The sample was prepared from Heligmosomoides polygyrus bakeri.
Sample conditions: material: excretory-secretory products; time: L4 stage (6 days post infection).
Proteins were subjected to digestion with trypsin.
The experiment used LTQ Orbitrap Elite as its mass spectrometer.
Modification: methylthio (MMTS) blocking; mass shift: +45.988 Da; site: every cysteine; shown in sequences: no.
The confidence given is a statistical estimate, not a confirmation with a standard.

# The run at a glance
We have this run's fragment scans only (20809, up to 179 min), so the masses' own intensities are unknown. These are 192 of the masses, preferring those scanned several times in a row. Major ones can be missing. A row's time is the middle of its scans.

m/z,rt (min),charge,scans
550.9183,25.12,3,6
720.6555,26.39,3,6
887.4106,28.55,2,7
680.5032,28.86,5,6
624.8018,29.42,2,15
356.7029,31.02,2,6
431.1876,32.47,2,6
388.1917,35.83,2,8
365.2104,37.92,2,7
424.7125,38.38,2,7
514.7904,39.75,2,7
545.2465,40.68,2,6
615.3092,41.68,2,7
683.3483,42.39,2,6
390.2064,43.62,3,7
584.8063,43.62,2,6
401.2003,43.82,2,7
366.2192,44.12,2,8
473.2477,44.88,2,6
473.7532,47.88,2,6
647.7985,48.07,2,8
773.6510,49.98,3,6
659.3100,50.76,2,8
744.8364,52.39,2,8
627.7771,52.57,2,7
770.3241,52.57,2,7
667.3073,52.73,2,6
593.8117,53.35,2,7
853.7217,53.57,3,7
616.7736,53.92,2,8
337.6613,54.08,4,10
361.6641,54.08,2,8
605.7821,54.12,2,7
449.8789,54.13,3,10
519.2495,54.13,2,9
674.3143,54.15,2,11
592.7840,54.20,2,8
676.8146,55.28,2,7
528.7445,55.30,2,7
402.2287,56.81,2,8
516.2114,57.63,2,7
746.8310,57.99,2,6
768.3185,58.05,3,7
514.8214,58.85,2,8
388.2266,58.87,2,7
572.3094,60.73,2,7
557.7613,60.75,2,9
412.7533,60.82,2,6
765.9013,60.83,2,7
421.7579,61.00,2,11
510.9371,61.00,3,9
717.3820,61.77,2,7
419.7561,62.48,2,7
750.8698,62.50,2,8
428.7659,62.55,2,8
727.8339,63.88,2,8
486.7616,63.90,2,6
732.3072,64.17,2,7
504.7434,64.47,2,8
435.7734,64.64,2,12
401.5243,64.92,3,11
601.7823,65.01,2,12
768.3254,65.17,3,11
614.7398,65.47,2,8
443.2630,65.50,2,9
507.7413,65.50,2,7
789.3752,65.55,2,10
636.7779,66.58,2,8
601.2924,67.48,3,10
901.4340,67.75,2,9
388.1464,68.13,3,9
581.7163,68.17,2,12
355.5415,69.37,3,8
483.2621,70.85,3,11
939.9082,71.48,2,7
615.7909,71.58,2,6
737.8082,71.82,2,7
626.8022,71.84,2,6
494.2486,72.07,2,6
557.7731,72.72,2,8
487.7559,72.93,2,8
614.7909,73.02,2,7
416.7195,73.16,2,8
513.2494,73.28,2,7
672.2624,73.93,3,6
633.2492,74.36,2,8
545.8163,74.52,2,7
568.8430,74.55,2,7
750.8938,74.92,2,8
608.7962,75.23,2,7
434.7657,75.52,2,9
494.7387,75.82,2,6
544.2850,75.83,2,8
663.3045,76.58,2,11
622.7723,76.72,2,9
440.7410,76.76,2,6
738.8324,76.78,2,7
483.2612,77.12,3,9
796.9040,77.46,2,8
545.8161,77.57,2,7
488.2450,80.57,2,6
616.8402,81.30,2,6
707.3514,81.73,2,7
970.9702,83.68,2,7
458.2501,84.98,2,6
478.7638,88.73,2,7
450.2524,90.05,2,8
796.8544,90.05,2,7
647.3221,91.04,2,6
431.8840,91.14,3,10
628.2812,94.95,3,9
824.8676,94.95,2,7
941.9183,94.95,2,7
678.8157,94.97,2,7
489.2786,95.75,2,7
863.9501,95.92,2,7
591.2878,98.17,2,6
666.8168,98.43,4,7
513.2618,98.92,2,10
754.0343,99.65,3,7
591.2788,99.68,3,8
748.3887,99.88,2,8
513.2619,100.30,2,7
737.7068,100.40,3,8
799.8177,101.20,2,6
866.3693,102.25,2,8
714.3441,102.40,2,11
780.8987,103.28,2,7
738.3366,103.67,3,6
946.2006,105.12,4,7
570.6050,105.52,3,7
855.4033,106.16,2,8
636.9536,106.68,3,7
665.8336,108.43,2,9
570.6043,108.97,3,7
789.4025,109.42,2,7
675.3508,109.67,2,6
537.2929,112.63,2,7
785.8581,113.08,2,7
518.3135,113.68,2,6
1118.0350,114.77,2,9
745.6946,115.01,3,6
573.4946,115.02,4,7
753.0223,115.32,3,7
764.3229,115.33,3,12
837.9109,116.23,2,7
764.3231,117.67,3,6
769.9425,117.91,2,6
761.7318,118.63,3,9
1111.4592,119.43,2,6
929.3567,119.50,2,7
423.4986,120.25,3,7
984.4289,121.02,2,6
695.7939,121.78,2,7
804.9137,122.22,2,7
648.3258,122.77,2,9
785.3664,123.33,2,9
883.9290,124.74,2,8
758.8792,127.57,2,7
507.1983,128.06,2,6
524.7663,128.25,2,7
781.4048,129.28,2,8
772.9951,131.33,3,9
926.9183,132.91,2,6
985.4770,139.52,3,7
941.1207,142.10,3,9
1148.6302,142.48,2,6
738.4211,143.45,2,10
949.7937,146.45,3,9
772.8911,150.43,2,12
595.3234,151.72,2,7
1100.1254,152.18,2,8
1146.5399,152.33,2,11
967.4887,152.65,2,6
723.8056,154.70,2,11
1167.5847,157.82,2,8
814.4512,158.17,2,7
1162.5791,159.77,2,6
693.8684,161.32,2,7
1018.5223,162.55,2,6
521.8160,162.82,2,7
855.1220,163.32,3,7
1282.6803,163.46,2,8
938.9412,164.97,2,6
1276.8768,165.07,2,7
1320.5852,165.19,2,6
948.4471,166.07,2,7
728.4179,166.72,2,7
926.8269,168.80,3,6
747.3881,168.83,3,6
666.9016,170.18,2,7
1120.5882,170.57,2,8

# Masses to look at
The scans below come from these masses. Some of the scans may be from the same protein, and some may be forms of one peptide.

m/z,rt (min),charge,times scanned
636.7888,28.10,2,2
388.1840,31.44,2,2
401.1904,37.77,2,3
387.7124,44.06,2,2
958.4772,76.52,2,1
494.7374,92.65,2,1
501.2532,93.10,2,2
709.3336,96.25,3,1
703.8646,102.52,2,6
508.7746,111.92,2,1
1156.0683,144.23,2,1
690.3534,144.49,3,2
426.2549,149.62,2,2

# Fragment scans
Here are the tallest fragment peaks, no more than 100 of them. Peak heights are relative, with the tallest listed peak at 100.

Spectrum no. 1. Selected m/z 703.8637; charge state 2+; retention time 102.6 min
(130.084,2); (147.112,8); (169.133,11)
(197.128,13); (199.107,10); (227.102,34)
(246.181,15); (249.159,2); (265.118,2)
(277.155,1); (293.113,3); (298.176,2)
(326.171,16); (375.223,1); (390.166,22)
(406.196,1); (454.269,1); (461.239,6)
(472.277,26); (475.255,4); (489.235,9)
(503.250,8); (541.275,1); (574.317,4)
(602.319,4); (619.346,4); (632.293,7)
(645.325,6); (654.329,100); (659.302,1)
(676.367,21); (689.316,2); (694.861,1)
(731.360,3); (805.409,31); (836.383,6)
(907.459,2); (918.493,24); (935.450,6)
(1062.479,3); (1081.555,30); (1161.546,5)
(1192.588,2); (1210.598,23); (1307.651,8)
Marked peaks: y1-17 = 130.084 | y1 = 147.112 | a2 = 169.133 | b2 = 197.128 | PE-28 internal = 199.107 | PE internal = 227.102 | y2 = 246.181 | YI-28 internal = 249.159 | EY-28 internal = 265.118 | YI internal = 277.155 | EY internal = 293.113 | a3 = 298.176 | b3 = 326.171 | y3 = 375.223 | PEY internal = 390.166 | EYI internal = 406.196 | y4-18 = 454.269 | a4 = 461.239 | y4 = 472.277 | b4 = 489.235 | PEYI internal = 503.250 | b5 = 602.319 | y5 = 619.346 | PEYIE internal = 632.293 | y11-18^2 = 645.325 | y11^2 = 654.329 | y6 = 676.367 | PEYIEG internal = 689.316 | prec-18^2 = 694.861 | b6 = 731.360 | y7 = 805.409 | a8 = 907.459 | y8 = 918.493 | b8 = 935.450 | y9 = 1081.555 | b10 = 1161.546 | y10-18 = 1192.588 | y10 = 1210.598 | y11 = 1307.651
Possible identities:
1. VPEYIEGFPEVK - almost certain

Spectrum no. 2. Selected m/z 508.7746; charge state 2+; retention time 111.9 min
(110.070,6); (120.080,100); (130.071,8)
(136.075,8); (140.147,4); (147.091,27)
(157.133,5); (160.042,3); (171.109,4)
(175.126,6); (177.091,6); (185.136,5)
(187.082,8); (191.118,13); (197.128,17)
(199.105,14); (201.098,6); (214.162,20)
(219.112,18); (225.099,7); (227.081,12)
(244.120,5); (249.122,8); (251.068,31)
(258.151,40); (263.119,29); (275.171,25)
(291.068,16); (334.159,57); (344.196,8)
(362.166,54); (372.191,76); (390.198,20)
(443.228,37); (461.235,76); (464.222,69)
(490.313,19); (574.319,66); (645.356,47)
Marked peaks: immonium F = 120.080 | FA-28 internal = 191.118 | a2 = 197.128 | FA internal = 219.112 | y2 = 275.171 | a3 = 344.196 | b3 = 372.191 | y3 = 390.198 | b4 = 443.228 | y4 = 461.235 | y5 = 574.319 | y6 = 645.356
Possible identities:
1. (-17.03)-QIFALADQK - about even
2. (-17.03)-QLFALADQK - about even

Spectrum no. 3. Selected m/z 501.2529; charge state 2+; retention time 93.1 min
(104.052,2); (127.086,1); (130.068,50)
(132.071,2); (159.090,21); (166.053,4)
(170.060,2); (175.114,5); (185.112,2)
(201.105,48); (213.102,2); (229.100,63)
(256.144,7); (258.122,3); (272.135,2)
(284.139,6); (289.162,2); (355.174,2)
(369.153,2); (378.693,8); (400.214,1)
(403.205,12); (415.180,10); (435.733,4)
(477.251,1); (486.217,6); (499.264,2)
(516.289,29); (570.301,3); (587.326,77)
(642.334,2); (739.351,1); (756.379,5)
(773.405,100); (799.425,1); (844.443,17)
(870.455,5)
Marked peaks: immonium M = 104.052 | a1 = 130.068 | immonium W = 159.090 | a2 = 201.105 | b2 = 229.100 | AW internal = 258.122 | y2-17 = 272.135 | y2 = 289.162 | y6-17^2 = 378.693 | y3 = 403.205 | b3 = 415.180 | b4 = 486.217 | y4-17 = 499.264 | y4 = 516.289 | y5-17 = 570.301 | y5 = 587.326 | y6-17 = 756.379 | y6 = 773.405 | y7 = 844.443
Possible identities:
1. (+26.02)-MAWALNNR - highly likely

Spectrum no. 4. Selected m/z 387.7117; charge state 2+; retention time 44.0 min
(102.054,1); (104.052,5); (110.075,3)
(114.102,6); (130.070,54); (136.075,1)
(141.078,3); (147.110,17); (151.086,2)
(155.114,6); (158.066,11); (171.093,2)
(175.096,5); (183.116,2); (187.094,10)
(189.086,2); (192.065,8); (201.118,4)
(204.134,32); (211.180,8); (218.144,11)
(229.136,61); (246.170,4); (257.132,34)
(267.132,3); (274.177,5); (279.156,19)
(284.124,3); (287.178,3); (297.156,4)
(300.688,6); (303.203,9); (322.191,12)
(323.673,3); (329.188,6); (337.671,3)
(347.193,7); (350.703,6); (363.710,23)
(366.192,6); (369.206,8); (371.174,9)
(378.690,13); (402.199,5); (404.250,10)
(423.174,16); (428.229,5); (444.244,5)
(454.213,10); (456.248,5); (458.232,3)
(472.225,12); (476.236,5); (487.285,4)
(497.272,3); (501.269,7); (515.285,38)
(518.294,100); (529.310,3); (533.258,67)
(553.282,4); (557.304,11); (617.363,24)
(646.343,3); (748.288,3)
Marked peaks: immonium M = 104.052 | a1 = 130.070 | y1 = 147.110 | b1 = 158.066 | y2 = 204.134 | a2 = 229.136 | b2 = 257.132 | y3 = 303.203 | b3 = 371.174 | y4 = 404.250 | b4-18 = 454.213 | b4 = 472.225 | y5-17 = 501.269 | y5 = 518.294 | b5-18 = 553.282 | y6 = 617.363
Possible identities:
1. (+26.02)-MVNTVGK - more likely than not

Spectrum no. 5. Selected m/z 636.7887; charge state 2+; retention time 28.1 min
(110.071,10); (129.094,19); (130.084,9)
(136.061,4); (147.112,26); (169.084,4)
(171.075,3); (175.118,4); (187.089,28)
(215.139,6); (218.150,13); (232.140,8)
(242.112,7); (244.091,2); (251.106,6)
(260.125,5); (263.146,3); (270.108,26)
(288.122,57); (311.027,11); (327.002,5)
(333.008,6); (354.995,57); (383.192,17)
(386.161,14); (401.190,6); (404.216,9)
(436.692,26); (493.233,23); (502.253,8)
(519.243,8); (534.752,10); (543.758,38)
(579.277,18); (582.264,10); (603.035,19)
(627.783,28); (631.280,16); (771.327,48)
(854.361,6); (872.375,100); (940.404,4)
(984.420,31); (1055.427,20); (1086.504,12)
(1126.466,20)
Marked peaks: immonium H = 110.071 | y1-17 = 130.084 | y1 = 147.112 | TI internal = 215.139 | y2 = 218.150 | a3 = 260.125 | b3-18 = 270.108 | b3 = 288.122 | b4-18 = 383.192 | y7^2 = 386.161 | y4 = 404.216 | y8^2 = 436.692 | y9^2 = 493.233 | b5 = 502.253 | y5 = 519.243 | y10-18^2 = 534.752 | y10^2 = 543.758 | y11^2 = 579.277 | prec-18^2 = 627.783 | y7 = 771.327 | y8-18 = 854.361 | y8 = 872.375 | b10 = 1055.427 | y10 = 1086.504 | b11 = 1126.466
Possible identities:
1. DATITHDDDAAK - almost certain

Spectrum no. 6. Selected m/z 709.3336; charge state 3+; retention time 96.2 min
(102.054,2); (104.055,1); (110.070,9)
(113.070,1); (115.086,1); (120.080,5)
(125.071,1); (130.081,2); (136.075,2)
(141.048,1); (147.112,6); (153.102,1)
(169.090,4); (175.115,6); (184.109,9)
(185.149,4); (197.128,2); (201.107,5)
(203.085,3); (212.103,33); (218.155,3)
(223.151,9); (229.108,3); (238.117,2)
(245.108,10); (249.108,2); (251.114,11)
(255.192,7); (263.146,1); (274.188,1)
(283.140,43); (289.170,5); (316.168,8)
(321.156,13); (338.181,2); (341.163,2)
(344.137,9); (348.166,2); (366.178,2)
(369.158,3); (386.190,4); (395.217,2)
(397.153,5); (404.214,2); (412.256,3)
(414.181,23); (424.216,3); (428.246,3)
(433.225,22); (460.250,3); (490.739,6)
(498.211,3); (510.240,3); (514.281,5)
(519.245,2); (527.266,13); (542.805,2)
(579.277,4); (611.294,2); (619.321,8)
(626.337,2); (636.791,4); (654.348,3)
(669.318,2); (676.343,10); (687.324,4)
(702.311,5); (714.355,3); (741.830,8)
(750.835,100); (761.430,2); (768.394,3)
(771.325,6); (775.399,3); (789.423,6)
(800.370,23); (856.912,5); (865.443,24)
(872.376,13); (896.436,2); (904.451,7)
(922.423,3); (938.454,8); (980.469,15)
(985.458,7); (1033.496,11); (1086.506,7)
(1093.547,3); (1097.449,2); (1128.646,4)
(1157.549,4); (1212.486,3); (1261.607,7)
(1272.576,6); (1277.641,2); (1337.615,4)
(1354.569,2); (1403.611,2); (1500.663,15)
Against scan 5, this peptide measures about 853.42 Da heavier. Shared peaks include scan 5's y1, y4, y5, y7, y8, y10 and y11^2.
Marked peaks: immonium M = 104.055 | immonium H = 110.070 | y1 = 147.112 | a2 = 184.109 | VP internal = 197.128 | AM internal = 203.085 | b2 = 212.103 | b3 = 283.140 | AML internal = 316.168 | b4-17 = 397.153 | y4 = 404.214 | b4 = 414.181 | b5-17 = 510.240 | y5 = 519.245 | b5 = 527.266 | y11^2 = 579.277 | b6 = 626.337 | y12^2 = 636.791 | y13^2 = 702.311 | y14-18^2 = 741.830 | y14^2 = 750.835 | y7 = 771.325 | y15^2 = 800.370 | y16^2 = 856.912 | y8 = 872.376 | y17^2 = 922.423 | y9 = 985.458 | y10 = 1086.506 | y11 = 1157.549 | y12 = 1272.576 | y13 = 1403.611 | y14 = 1500.663
Possible identities:
1. (+26.02)-ANAMLVPMDATITHDDDAAK - highly likely

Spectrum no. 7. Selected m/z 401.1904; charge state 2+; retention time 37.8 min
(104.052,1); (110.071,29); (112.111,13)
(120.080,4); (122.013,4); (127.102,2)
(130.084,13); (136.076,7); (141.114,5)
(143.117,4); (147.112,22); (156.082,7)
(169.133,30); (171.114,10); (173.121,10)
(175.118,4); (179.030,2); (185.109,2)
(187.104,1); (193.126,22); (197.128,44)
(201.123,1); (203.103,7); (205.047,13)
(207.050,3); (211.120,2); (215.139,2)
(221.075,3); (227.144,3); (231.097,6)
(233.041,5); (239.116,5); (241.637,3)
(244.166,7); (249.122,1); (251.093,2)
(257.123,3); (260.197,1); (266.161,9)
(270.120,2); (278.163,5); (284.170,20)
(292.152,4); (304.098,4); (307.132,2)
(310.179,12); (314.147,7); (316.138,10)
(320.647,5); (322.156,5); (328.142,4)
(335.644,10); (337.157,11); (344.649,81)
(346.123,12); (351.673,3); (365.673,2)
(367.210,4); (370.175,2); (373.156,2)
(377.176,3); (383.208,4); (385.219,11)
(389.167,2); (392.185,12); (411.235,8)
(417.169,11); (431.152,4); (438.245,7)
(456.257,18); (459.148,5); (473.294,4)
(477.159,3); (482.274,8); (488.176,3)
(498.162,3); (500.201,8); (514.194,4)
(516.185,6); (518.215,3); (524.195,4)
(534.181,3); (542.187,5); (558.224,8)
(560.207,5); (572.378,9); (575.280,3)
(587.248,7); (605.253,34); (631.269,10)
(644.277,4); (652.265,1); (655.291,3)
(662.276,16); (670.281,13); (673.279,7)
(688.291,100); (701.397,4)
Marked peaks: -
Possible identities: unknown

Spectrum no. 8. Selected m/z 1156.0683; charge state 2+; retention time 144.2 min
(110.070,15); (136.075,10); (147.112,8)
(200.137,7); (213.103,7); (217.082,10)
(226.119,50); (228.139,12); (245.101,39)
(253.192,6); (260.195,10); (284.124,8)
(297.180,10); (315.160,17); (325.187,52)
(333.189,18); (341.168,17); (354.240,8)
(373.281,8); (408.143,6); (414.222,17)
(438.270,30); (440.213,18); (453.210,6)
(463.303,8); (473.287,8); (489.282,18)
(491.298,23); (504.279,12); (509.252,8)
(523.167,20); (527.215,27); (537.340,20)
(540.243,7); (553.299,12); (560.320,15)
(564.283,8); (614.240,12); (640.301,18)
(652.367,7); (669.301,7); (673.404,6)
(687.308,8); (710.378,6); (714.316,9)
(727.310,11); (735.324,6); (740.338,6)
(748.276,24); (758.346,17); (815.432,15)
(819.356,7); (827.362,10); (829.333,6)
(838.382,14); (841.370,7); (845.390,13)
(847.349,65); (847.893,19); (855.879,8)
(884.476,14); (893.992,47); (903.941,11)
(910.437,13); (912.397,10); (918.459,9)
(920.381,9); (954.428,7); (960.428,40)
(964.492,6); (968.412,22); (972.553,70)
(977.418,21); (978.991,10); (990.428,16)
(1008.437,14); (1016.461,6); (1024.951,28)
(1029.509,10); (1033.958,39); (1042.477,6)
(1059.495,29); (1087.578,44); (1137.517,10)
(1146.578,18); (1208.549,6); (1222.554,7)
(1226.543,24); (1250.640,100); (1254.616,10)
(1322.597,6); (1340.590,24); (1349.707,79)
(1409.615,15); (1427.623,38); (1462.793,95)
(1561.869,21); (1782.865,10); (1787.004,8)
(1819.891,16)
Marked peaks: immonium Y = 136.075 | y1 = 147.112 | a2 = 217.082 | PQ internal = 226.119 | PQV internal = 325.187 | y2 = 333.189 | b3 = 408.143 | PQVL internal = 438.270 | DPQV internal = 440.213 | y4 = 489.282 | b4 = 523.167 | PQVLV internal = 537.340 | y5 = 560.320 | y6 = 673.404 | b6 = 748.276 | a7 = 819.356 | b7-18 = 829.333 | b7 = 847.349 | y16^2 = 893.992 | b8 = 960.428 | y9 = 972.553 | b9-17 = 1042.477 | b9 = 1059.495 | y10 = 1087.578 | b10 = 1222.554 | y11 = 1250.640 | y12 = 1349.707 | y13 = 1462.793 | y14 = 1561.869
Possible identities:
1. DEYDPQVLVYDPTTLAGVWK as its M+2 isotope - almost certain

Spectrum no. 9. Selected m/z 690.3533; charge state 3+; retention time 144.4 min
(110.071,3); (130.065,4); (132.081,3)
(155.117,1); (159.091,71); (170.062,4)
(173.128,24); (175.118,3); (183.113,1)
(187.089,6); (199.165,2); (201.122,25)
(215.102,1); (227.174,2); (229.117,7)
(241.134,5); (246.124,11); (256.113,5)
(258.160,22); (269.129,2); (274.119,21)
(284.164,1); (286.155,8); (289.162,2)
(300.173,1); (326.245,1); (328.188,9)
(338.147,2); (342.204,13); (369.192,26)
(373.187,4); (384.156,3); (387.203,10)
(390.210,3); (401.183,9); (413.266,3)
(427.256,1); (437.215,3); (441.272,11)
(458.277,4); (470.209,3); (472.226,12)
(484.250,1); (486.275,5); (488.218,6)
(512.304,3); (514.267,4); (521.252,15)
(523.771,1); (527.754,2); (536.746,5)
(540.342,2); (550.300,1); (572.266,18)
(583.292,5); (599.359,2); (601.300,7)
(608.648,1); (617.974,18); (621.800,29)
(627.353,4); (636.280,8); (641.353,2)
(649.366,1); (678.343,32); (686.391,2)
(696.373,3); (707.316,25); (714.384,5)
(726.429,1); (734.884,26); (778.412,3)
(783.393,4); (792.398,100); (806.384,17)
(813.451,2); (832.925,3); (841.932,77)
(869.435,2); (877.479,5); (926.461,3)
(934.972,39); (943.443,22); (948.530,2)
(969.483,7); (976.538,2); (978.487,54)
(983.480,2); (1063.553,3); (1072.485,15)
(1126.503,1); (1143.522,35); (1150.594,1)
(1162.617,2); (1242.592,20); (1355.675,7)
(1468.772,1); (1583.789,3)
Marked peaks: immonium H = 110.071 | immonium W = 159.091 | a2 = 173.128 | y1 = 175.118 | b2-18 = 183.113 | b2 = 201.122 | VD internal = 215.102 | LL internal = 227.174 | DL internal = 229.117 | SW-28 internal = 246.124 | WV-28 internal = 258.160 | SW internal = 274.119 | WV internal = 286.155 | y2 = 289.162 | LLV internal = 326.245 | VDL internal = 328.188 | AEH internal = 338.147 | DLL internal = 342.204 | b3-18 = 369.192 | y3-17 = 373.187 | b3 = 387.203 | y3 = 390.210 | WVD internal = 401.183 | VAEH internal = 437.215 | VDLL internal = 441.272 | a4 = 458.277 | y8^2 = 472.226 | b4 = 486.275 | SWVD internal = 488.218 | WVDL internal = 514.267 | y4 = 521.252 | y9^2 = 536.746 | y10^2 = 572.266 | b5-18 = 583.292 | b5 = 601.300 | y11^2 = 621.800 | y5 = 636.280 | y12^2 = 678.343 | a6 = 686.391 | b6-18 = 696.373 | y6 = 707.316 | b6 = 714.384 | y13^2 = 734.884 | y14-18^2 = 783.393 | y14^2 = 792.398 | y7 = 806.384 | y15-18^2 = 832.925 | y15^2 = 841.932 | y16-17^2 = 926.461 | y16^2 = 934.972 | y8 = 943.443 | y17-18^2 = 969.483 | y17^2 = 978.487 | y9 = 1072.485 | y10-17 = 1126.503 | y10 = 1143.522 | y11 = 1242.592 | y12 = 1355.675 | y13 = 1468.772 | y14 = 1583.789
Possible identities:
1. ISWVDLLVAEHVADMTNR - almost certain

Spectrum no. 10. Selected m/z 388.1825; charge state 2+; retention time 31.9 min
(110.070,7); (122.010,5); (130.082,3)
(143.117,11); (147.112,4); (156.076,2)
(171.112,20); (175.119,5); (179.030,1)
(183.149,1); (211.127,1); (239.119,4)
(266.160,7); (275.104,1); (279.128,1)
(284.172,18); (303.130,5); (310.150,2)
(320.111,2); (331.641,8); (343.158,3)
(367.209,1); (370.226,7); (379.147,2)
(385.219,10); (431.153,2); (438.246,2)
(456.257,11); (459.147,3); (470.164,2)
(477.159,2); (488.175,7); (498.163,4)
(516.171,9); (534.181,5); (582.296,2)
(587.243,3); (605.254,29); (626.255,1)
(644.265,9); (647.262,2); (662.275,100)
Marked peaks: immonium H = 110.070 | a2 = 143.117 | y1 = 147.112 | b2 = 171.112 | y2-18 = 266.160 | y2 = 284.172 | y5^2 = 303.130 | ATH internal = 310.150 | b3 = 320.111 | y6^2 = 331.641 | y3-18 = 367.209 | y3 = 385.219 | y4-18 = 438.246 | y4 = 456.257 | CATH internal = 459.147 | y5-18 = 587.243 | y5 = 605.254 | y6-18 = 644.265 | y6 = 662.275
Possible identities:
1. LGCATHK - almost certain

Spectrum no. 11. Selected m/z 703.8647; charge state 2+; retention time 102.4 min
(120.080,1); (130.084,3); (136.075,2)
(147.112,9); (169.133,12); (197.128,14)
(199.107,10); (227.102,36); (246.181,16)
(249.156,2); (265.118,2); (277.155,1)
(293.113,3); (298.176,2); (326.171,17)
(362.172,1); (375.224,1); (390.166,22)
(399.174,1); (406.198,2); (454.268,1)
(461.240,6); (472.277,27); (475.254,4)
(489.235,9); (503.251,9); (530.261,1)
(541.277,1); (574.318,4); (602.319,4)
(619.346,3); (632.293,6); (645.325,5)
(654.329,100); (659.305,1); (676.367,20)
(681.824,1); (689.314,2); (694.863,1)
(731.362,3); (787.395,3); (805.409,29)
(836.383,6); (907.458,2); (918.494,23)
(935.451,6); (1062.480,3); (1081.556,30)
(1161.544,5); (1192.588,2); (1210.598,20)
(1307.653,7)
The same precursor as scan 1 and at about the same time. Recurring here: scan 1's y5, y6, y7, y8, y9, y10, y11 and y11^2.
Marked peaks: immonium F = 120.080 | y1-17 = 130.084 | immonium Y = 136.075 | y1 = 147.112 | a2 = 169.133 | b2 = 197.128 | PE-28 internal = 199.107 | PE internal = 227.102 | y2 = 246.181 | EY-28 internal = 265.118 | YI internal = 277.155 | EY internal = 293.113 | a3 = 298.176 | b3 = 326.171 | y3 = 375.224 | PEY internal = 390.166 | EYI internal = 406.198 | y4-18 = 454.268 | a4 = 461.240 | y4 = 472.277 | b4 = 489.235 | PEYI internal = 503.251 | y9^2 = 541.277 | b5 = 602.319 | y5 = 619.346 | PEYIE internal = 632.293 | y11-18^2 = 645.325 | y11^2 = 654.329 | y6 = 676.367 | PEYIEG internal = 689.314 | prec-18^2 = 694.863 | b6 = 731.362 | y7-18 = 787.395 | y7 = 805.409 | a8 = 907.458 | y8 = 918.494 | b8 = 935.451 | y9 = 1081.556 | b10 = 1161.544 | y10-18 = 1192.588 | y10 = 1210.598 | y11 = 1307.653
Possible identities:
1. VPEYIEGFPEVK - almost certain

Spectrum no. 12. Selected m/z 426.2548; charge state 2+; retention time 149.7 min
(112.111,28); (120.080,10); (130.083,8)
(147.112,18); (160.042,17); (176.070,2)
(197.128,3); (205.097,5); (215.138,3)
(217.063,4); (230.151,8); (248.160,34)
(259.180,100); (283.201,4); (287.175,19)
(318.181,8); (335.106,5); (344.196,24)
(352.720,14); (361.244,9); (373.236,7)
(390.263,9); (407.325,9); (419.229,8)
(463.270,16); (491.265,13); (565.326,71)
Marked peaks: immonium F = 120.080 | y1 = 147.112 | IT-18 internal = 197.128 | GF internal = 205.097 | IT internal = 215.138 | y2-18 = 230.151 | y2 = 248.160 | a2 = 259.180 | b2 = 287.175 | LGF internal = 318.181 | b3 = 344.196 | y3 = 361.244 | GFIT internal = 419.229 | a4 = 463.270 | b4 = 491.265
Possible identities:
1. (+26.02)-FLGFITK - about even
2. (+26.02)-FLGFLTK - about even

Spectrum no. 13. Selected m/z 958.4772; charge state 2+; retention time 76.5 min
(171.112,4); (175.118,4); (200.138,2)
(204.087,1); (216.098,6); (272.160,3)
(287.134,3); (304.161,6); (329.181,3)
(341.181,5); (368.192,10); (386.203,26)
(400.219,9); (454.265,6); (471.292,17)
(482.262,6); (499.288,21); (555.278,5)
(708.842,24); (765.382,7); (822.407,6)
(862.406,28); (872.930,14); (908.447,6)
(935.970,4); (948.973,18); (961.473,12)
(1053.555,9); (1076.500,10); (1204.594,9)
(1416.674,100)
Marked peaks: b2 = 171.112 | y1 = 175.118 | TN internal = 216.098 | b3 = 272.160 | y2-17 = 287.134 | y2 = 304.161 | TNI internal = 329.181 | PDK internal = 341.181 | b4-18 = 368.192 | b4 = 386.203 | ATNI internal = 400.219 | IPDK internal = 454.265 | a5 = 471.292 | b5-17 = 482.262 | b5 = 499.288 | PDKDV internal = 555.278 | y12^2 = 708.842 | y13^2 = 765.382 | y14^2 = 822.407 | y7 = 862.406 | y15^2 = 872.930 | y16^2 = 908.447 | prec-18^2 = 948.973 | y8 = 961.473 | b10 = 1053.555 | y9 = 1076.500 | y10 = 1204.594 | y12 = 1416.674
Possible identities:
1. VATNIPDKDVPANFEER as its M+1 isotope - highly likely

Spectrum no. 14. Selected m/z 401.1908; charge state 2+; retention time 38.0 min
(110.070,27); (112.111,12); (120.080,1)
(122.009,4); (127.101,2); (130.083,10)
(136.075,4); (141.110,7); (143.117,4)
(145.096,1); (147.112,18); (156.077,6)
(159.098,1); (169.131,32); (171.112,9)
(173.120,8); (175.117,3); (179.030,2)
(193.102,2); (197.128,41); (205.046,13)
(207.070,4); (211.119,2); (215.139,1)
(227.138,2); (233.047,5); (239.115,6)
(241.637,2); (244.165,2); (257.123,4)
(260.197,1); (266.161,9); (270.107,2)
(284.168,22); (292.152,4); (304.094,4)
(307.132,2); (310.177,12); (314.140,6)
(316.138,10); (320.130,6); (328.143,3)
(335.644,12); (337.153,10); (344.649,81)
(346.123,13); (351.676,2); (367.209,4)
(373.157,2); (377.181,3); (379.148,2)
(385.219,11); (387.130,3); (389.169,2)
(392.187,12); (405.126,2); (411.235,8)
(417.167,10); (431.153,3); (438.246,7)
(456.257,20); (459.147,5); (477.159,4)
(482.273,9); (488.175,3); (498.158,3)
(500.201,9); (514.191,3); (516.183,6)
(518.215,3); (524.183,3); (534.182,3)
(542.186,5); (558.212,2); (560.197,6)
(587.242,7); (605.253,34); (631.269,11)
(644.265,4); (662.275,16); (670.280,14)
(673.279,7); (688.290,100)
Marked peaks: -
Possible identities: none found

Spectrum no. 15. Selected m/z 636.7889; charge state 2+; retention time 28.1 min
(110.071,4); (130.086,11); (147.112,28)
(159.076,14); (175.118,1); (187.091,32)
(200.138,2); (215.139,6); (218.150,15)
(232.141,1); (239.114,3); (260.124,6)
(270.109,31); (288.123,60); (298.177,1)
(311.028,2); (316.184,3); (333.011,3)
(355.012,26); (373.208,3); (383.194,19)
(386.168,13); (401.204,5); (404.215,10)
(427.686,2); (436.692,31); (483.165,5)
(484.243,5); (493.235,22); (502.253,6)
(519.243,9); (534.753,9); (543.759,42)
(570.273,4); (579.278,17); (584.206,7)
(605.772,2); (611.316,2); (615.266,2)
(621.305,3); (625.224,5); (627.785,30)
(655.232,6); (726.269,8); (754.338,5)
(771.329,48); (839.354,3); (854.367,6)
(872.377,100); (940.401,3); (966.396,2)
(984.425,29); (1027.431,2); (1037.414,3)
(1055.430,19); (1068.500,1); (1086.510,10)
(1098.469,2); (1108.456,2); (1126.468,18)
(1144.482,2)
The same precursor as scan 5 and at about the same time. The peaks in common include scan 5's y7, y7^2, y8, y8^2, y9^2, y10, y10^2 and y11^2.
Marked peaks: immonium H = 110.071 | y1-17 = 130.086 | y1 = 147.112 | a2 = 159.076 | y2-18 = 200.138 | TI internal = 215.139 | y2 = 218.150 | TH internal = 239.114 | a3 = 260.124 | b3-18 = 270.109 | b3 = 288.123 | a4 = 373.208 | b4-18 = 383.194 | y7^2 = 386.168 | b4 = 401.204 | y4 = 404.215 | y8-18^2 = 427.686 | y8^2 = 436.692 | b5-18 = 484.243 | y9^2 = 493.235 | b5 = 502.253 | y5 = 519.243 | y10-18^2 = 534.753 | y10^2 = 543.759 | y11-18^2 = 570.273 | y11^2 = 579.278 | b6-18 = 621.305 | prec-18^2 = 627.785 | b7 = 754.338 | y7 = 771.329 | y8-18 = 854.367 | y8 = 872.377 | a10 = 1027.431 | b10-18 = 1037.414 | b10 = 1055.430 | y10-18 = 1068.500 | y10 = 1086.510 | a11 = 1098.469 | b11-18 = 1108.456 | b11 = 1126.468
Possible identities:
1. DATITHDDDAAK - almost certain

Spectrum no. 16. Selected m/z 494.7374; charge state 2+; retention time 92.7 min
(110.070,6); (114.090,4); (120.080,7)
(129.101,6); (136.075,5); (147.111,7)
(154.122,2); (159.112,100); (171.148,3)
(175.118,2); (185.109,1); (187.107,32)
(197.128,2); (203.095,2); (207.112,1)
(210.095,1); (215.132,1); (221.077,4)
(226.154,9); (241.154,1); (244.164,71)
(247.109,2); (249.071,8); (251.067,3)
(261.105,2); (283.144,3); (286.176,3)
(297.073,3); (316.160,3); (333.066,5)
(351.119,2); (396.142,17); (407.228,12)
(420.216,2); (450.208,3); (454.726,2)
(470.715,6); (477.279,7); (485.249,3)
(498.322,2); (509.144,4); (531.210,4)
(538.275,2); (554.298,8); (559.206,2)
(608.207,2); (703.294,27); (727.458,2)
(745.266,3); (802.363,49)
Marked peaks: immonium F = 120.080 | y1-18 = 129.101 | immonium Y = 136.075 | y1 = 147.111 | a2 = 159.112 | b2 = 187.107 | VC-28 internal = 221.077 | y2-18 = 226.154 | y2 = 244.164 | VC internal = 249.071 | b3 = 286.176 | CF internal = 297.073 | VCF internal = 396.142 | y3 = 407.228 | y4 = 554.298 | VCFY internal = 559.206 | y5 = 703.294 | y6 = 802.363
Possible identities:
1. SVVCFYPK - almost certain

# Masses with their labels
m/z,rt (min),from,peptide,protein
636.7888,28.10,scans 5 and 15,DATITHDDDAAK,Venom allergen/ancylostoma secreted protein-like 7 isoform 3 (G4XWX6)
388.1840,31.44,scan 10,LGCATHK,Venom allergen/ancylostoma secreted protein-like 7 isoform 3 (G4XWX6)
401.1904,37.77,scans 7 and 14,unknown,-
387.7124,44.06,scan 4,(+26.02)-MVNTVGK (uncertain),"Venom allergen/ancylostoma secreted protein-like 7 isoform 3 (G4XWX6), if the peptide is right"
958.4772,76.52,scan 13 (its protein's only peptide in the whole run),VATNIPDKDVPANFEER as its M+1 isotope,Macrophage migration inhibitory factor (A0A183FYG9) (rests on one peptide)
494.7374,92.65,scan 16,SVVCFYPK,Venom allergen/ancylostoma secreted protein-like 7 isoform 3 (G4XWX6)
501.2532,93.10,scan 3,(+26.02)-MAWALNNR,Venom allergen/ancylostoma secreted protein-like 7 isoform 3 (G4XWX6)
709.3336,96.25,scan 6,(+26.02)-ANAMLVPMDATITHDDDAAK,Venom allergen/ancylostoma secreted protein-like 7 isoform 3 (G4XWX6)
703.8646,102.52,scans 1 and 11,VPEYIEGFPEVK,glutathione transferase (Q9NJQ6)
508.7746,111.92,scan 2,(-17.03)-QIFALADQK (I or L uncertain),glutathione transferase (Q9NJQ6)
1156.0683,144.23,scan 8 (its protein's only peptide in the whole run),DEYDPQVLVYDPTTLAGVWK as its M+2 isotope,cystathionine beta-synthase (A0A3P7YT43) (rests on one peptide)
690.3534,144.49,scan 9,ISWVDLLVAEHVADMTNR,glutathione transferase (Q9NJQ6)
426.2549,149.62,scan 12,(+26.02)-FLGFITK (I or L uncertain),glutathione transferase (Q9NJQ6)

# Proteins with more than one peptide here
- Scans 1, 2, 9, 11 and 12: 4 peptides of glutathione transferase (Q9NJQ6). These scans cover residues 18-26, 130-136 and 151-180 of its 204 residues.
- Scans 3, 5, 6, 10, 15 and 16: 5 peptides of Venom allergen/ancylostoma secreted protein-like 7 isoform 3 (G4XWX6). These scans cover residues 107-126, 162-176 and 182-189 of its 235 residues. Scan 4 may belong here too.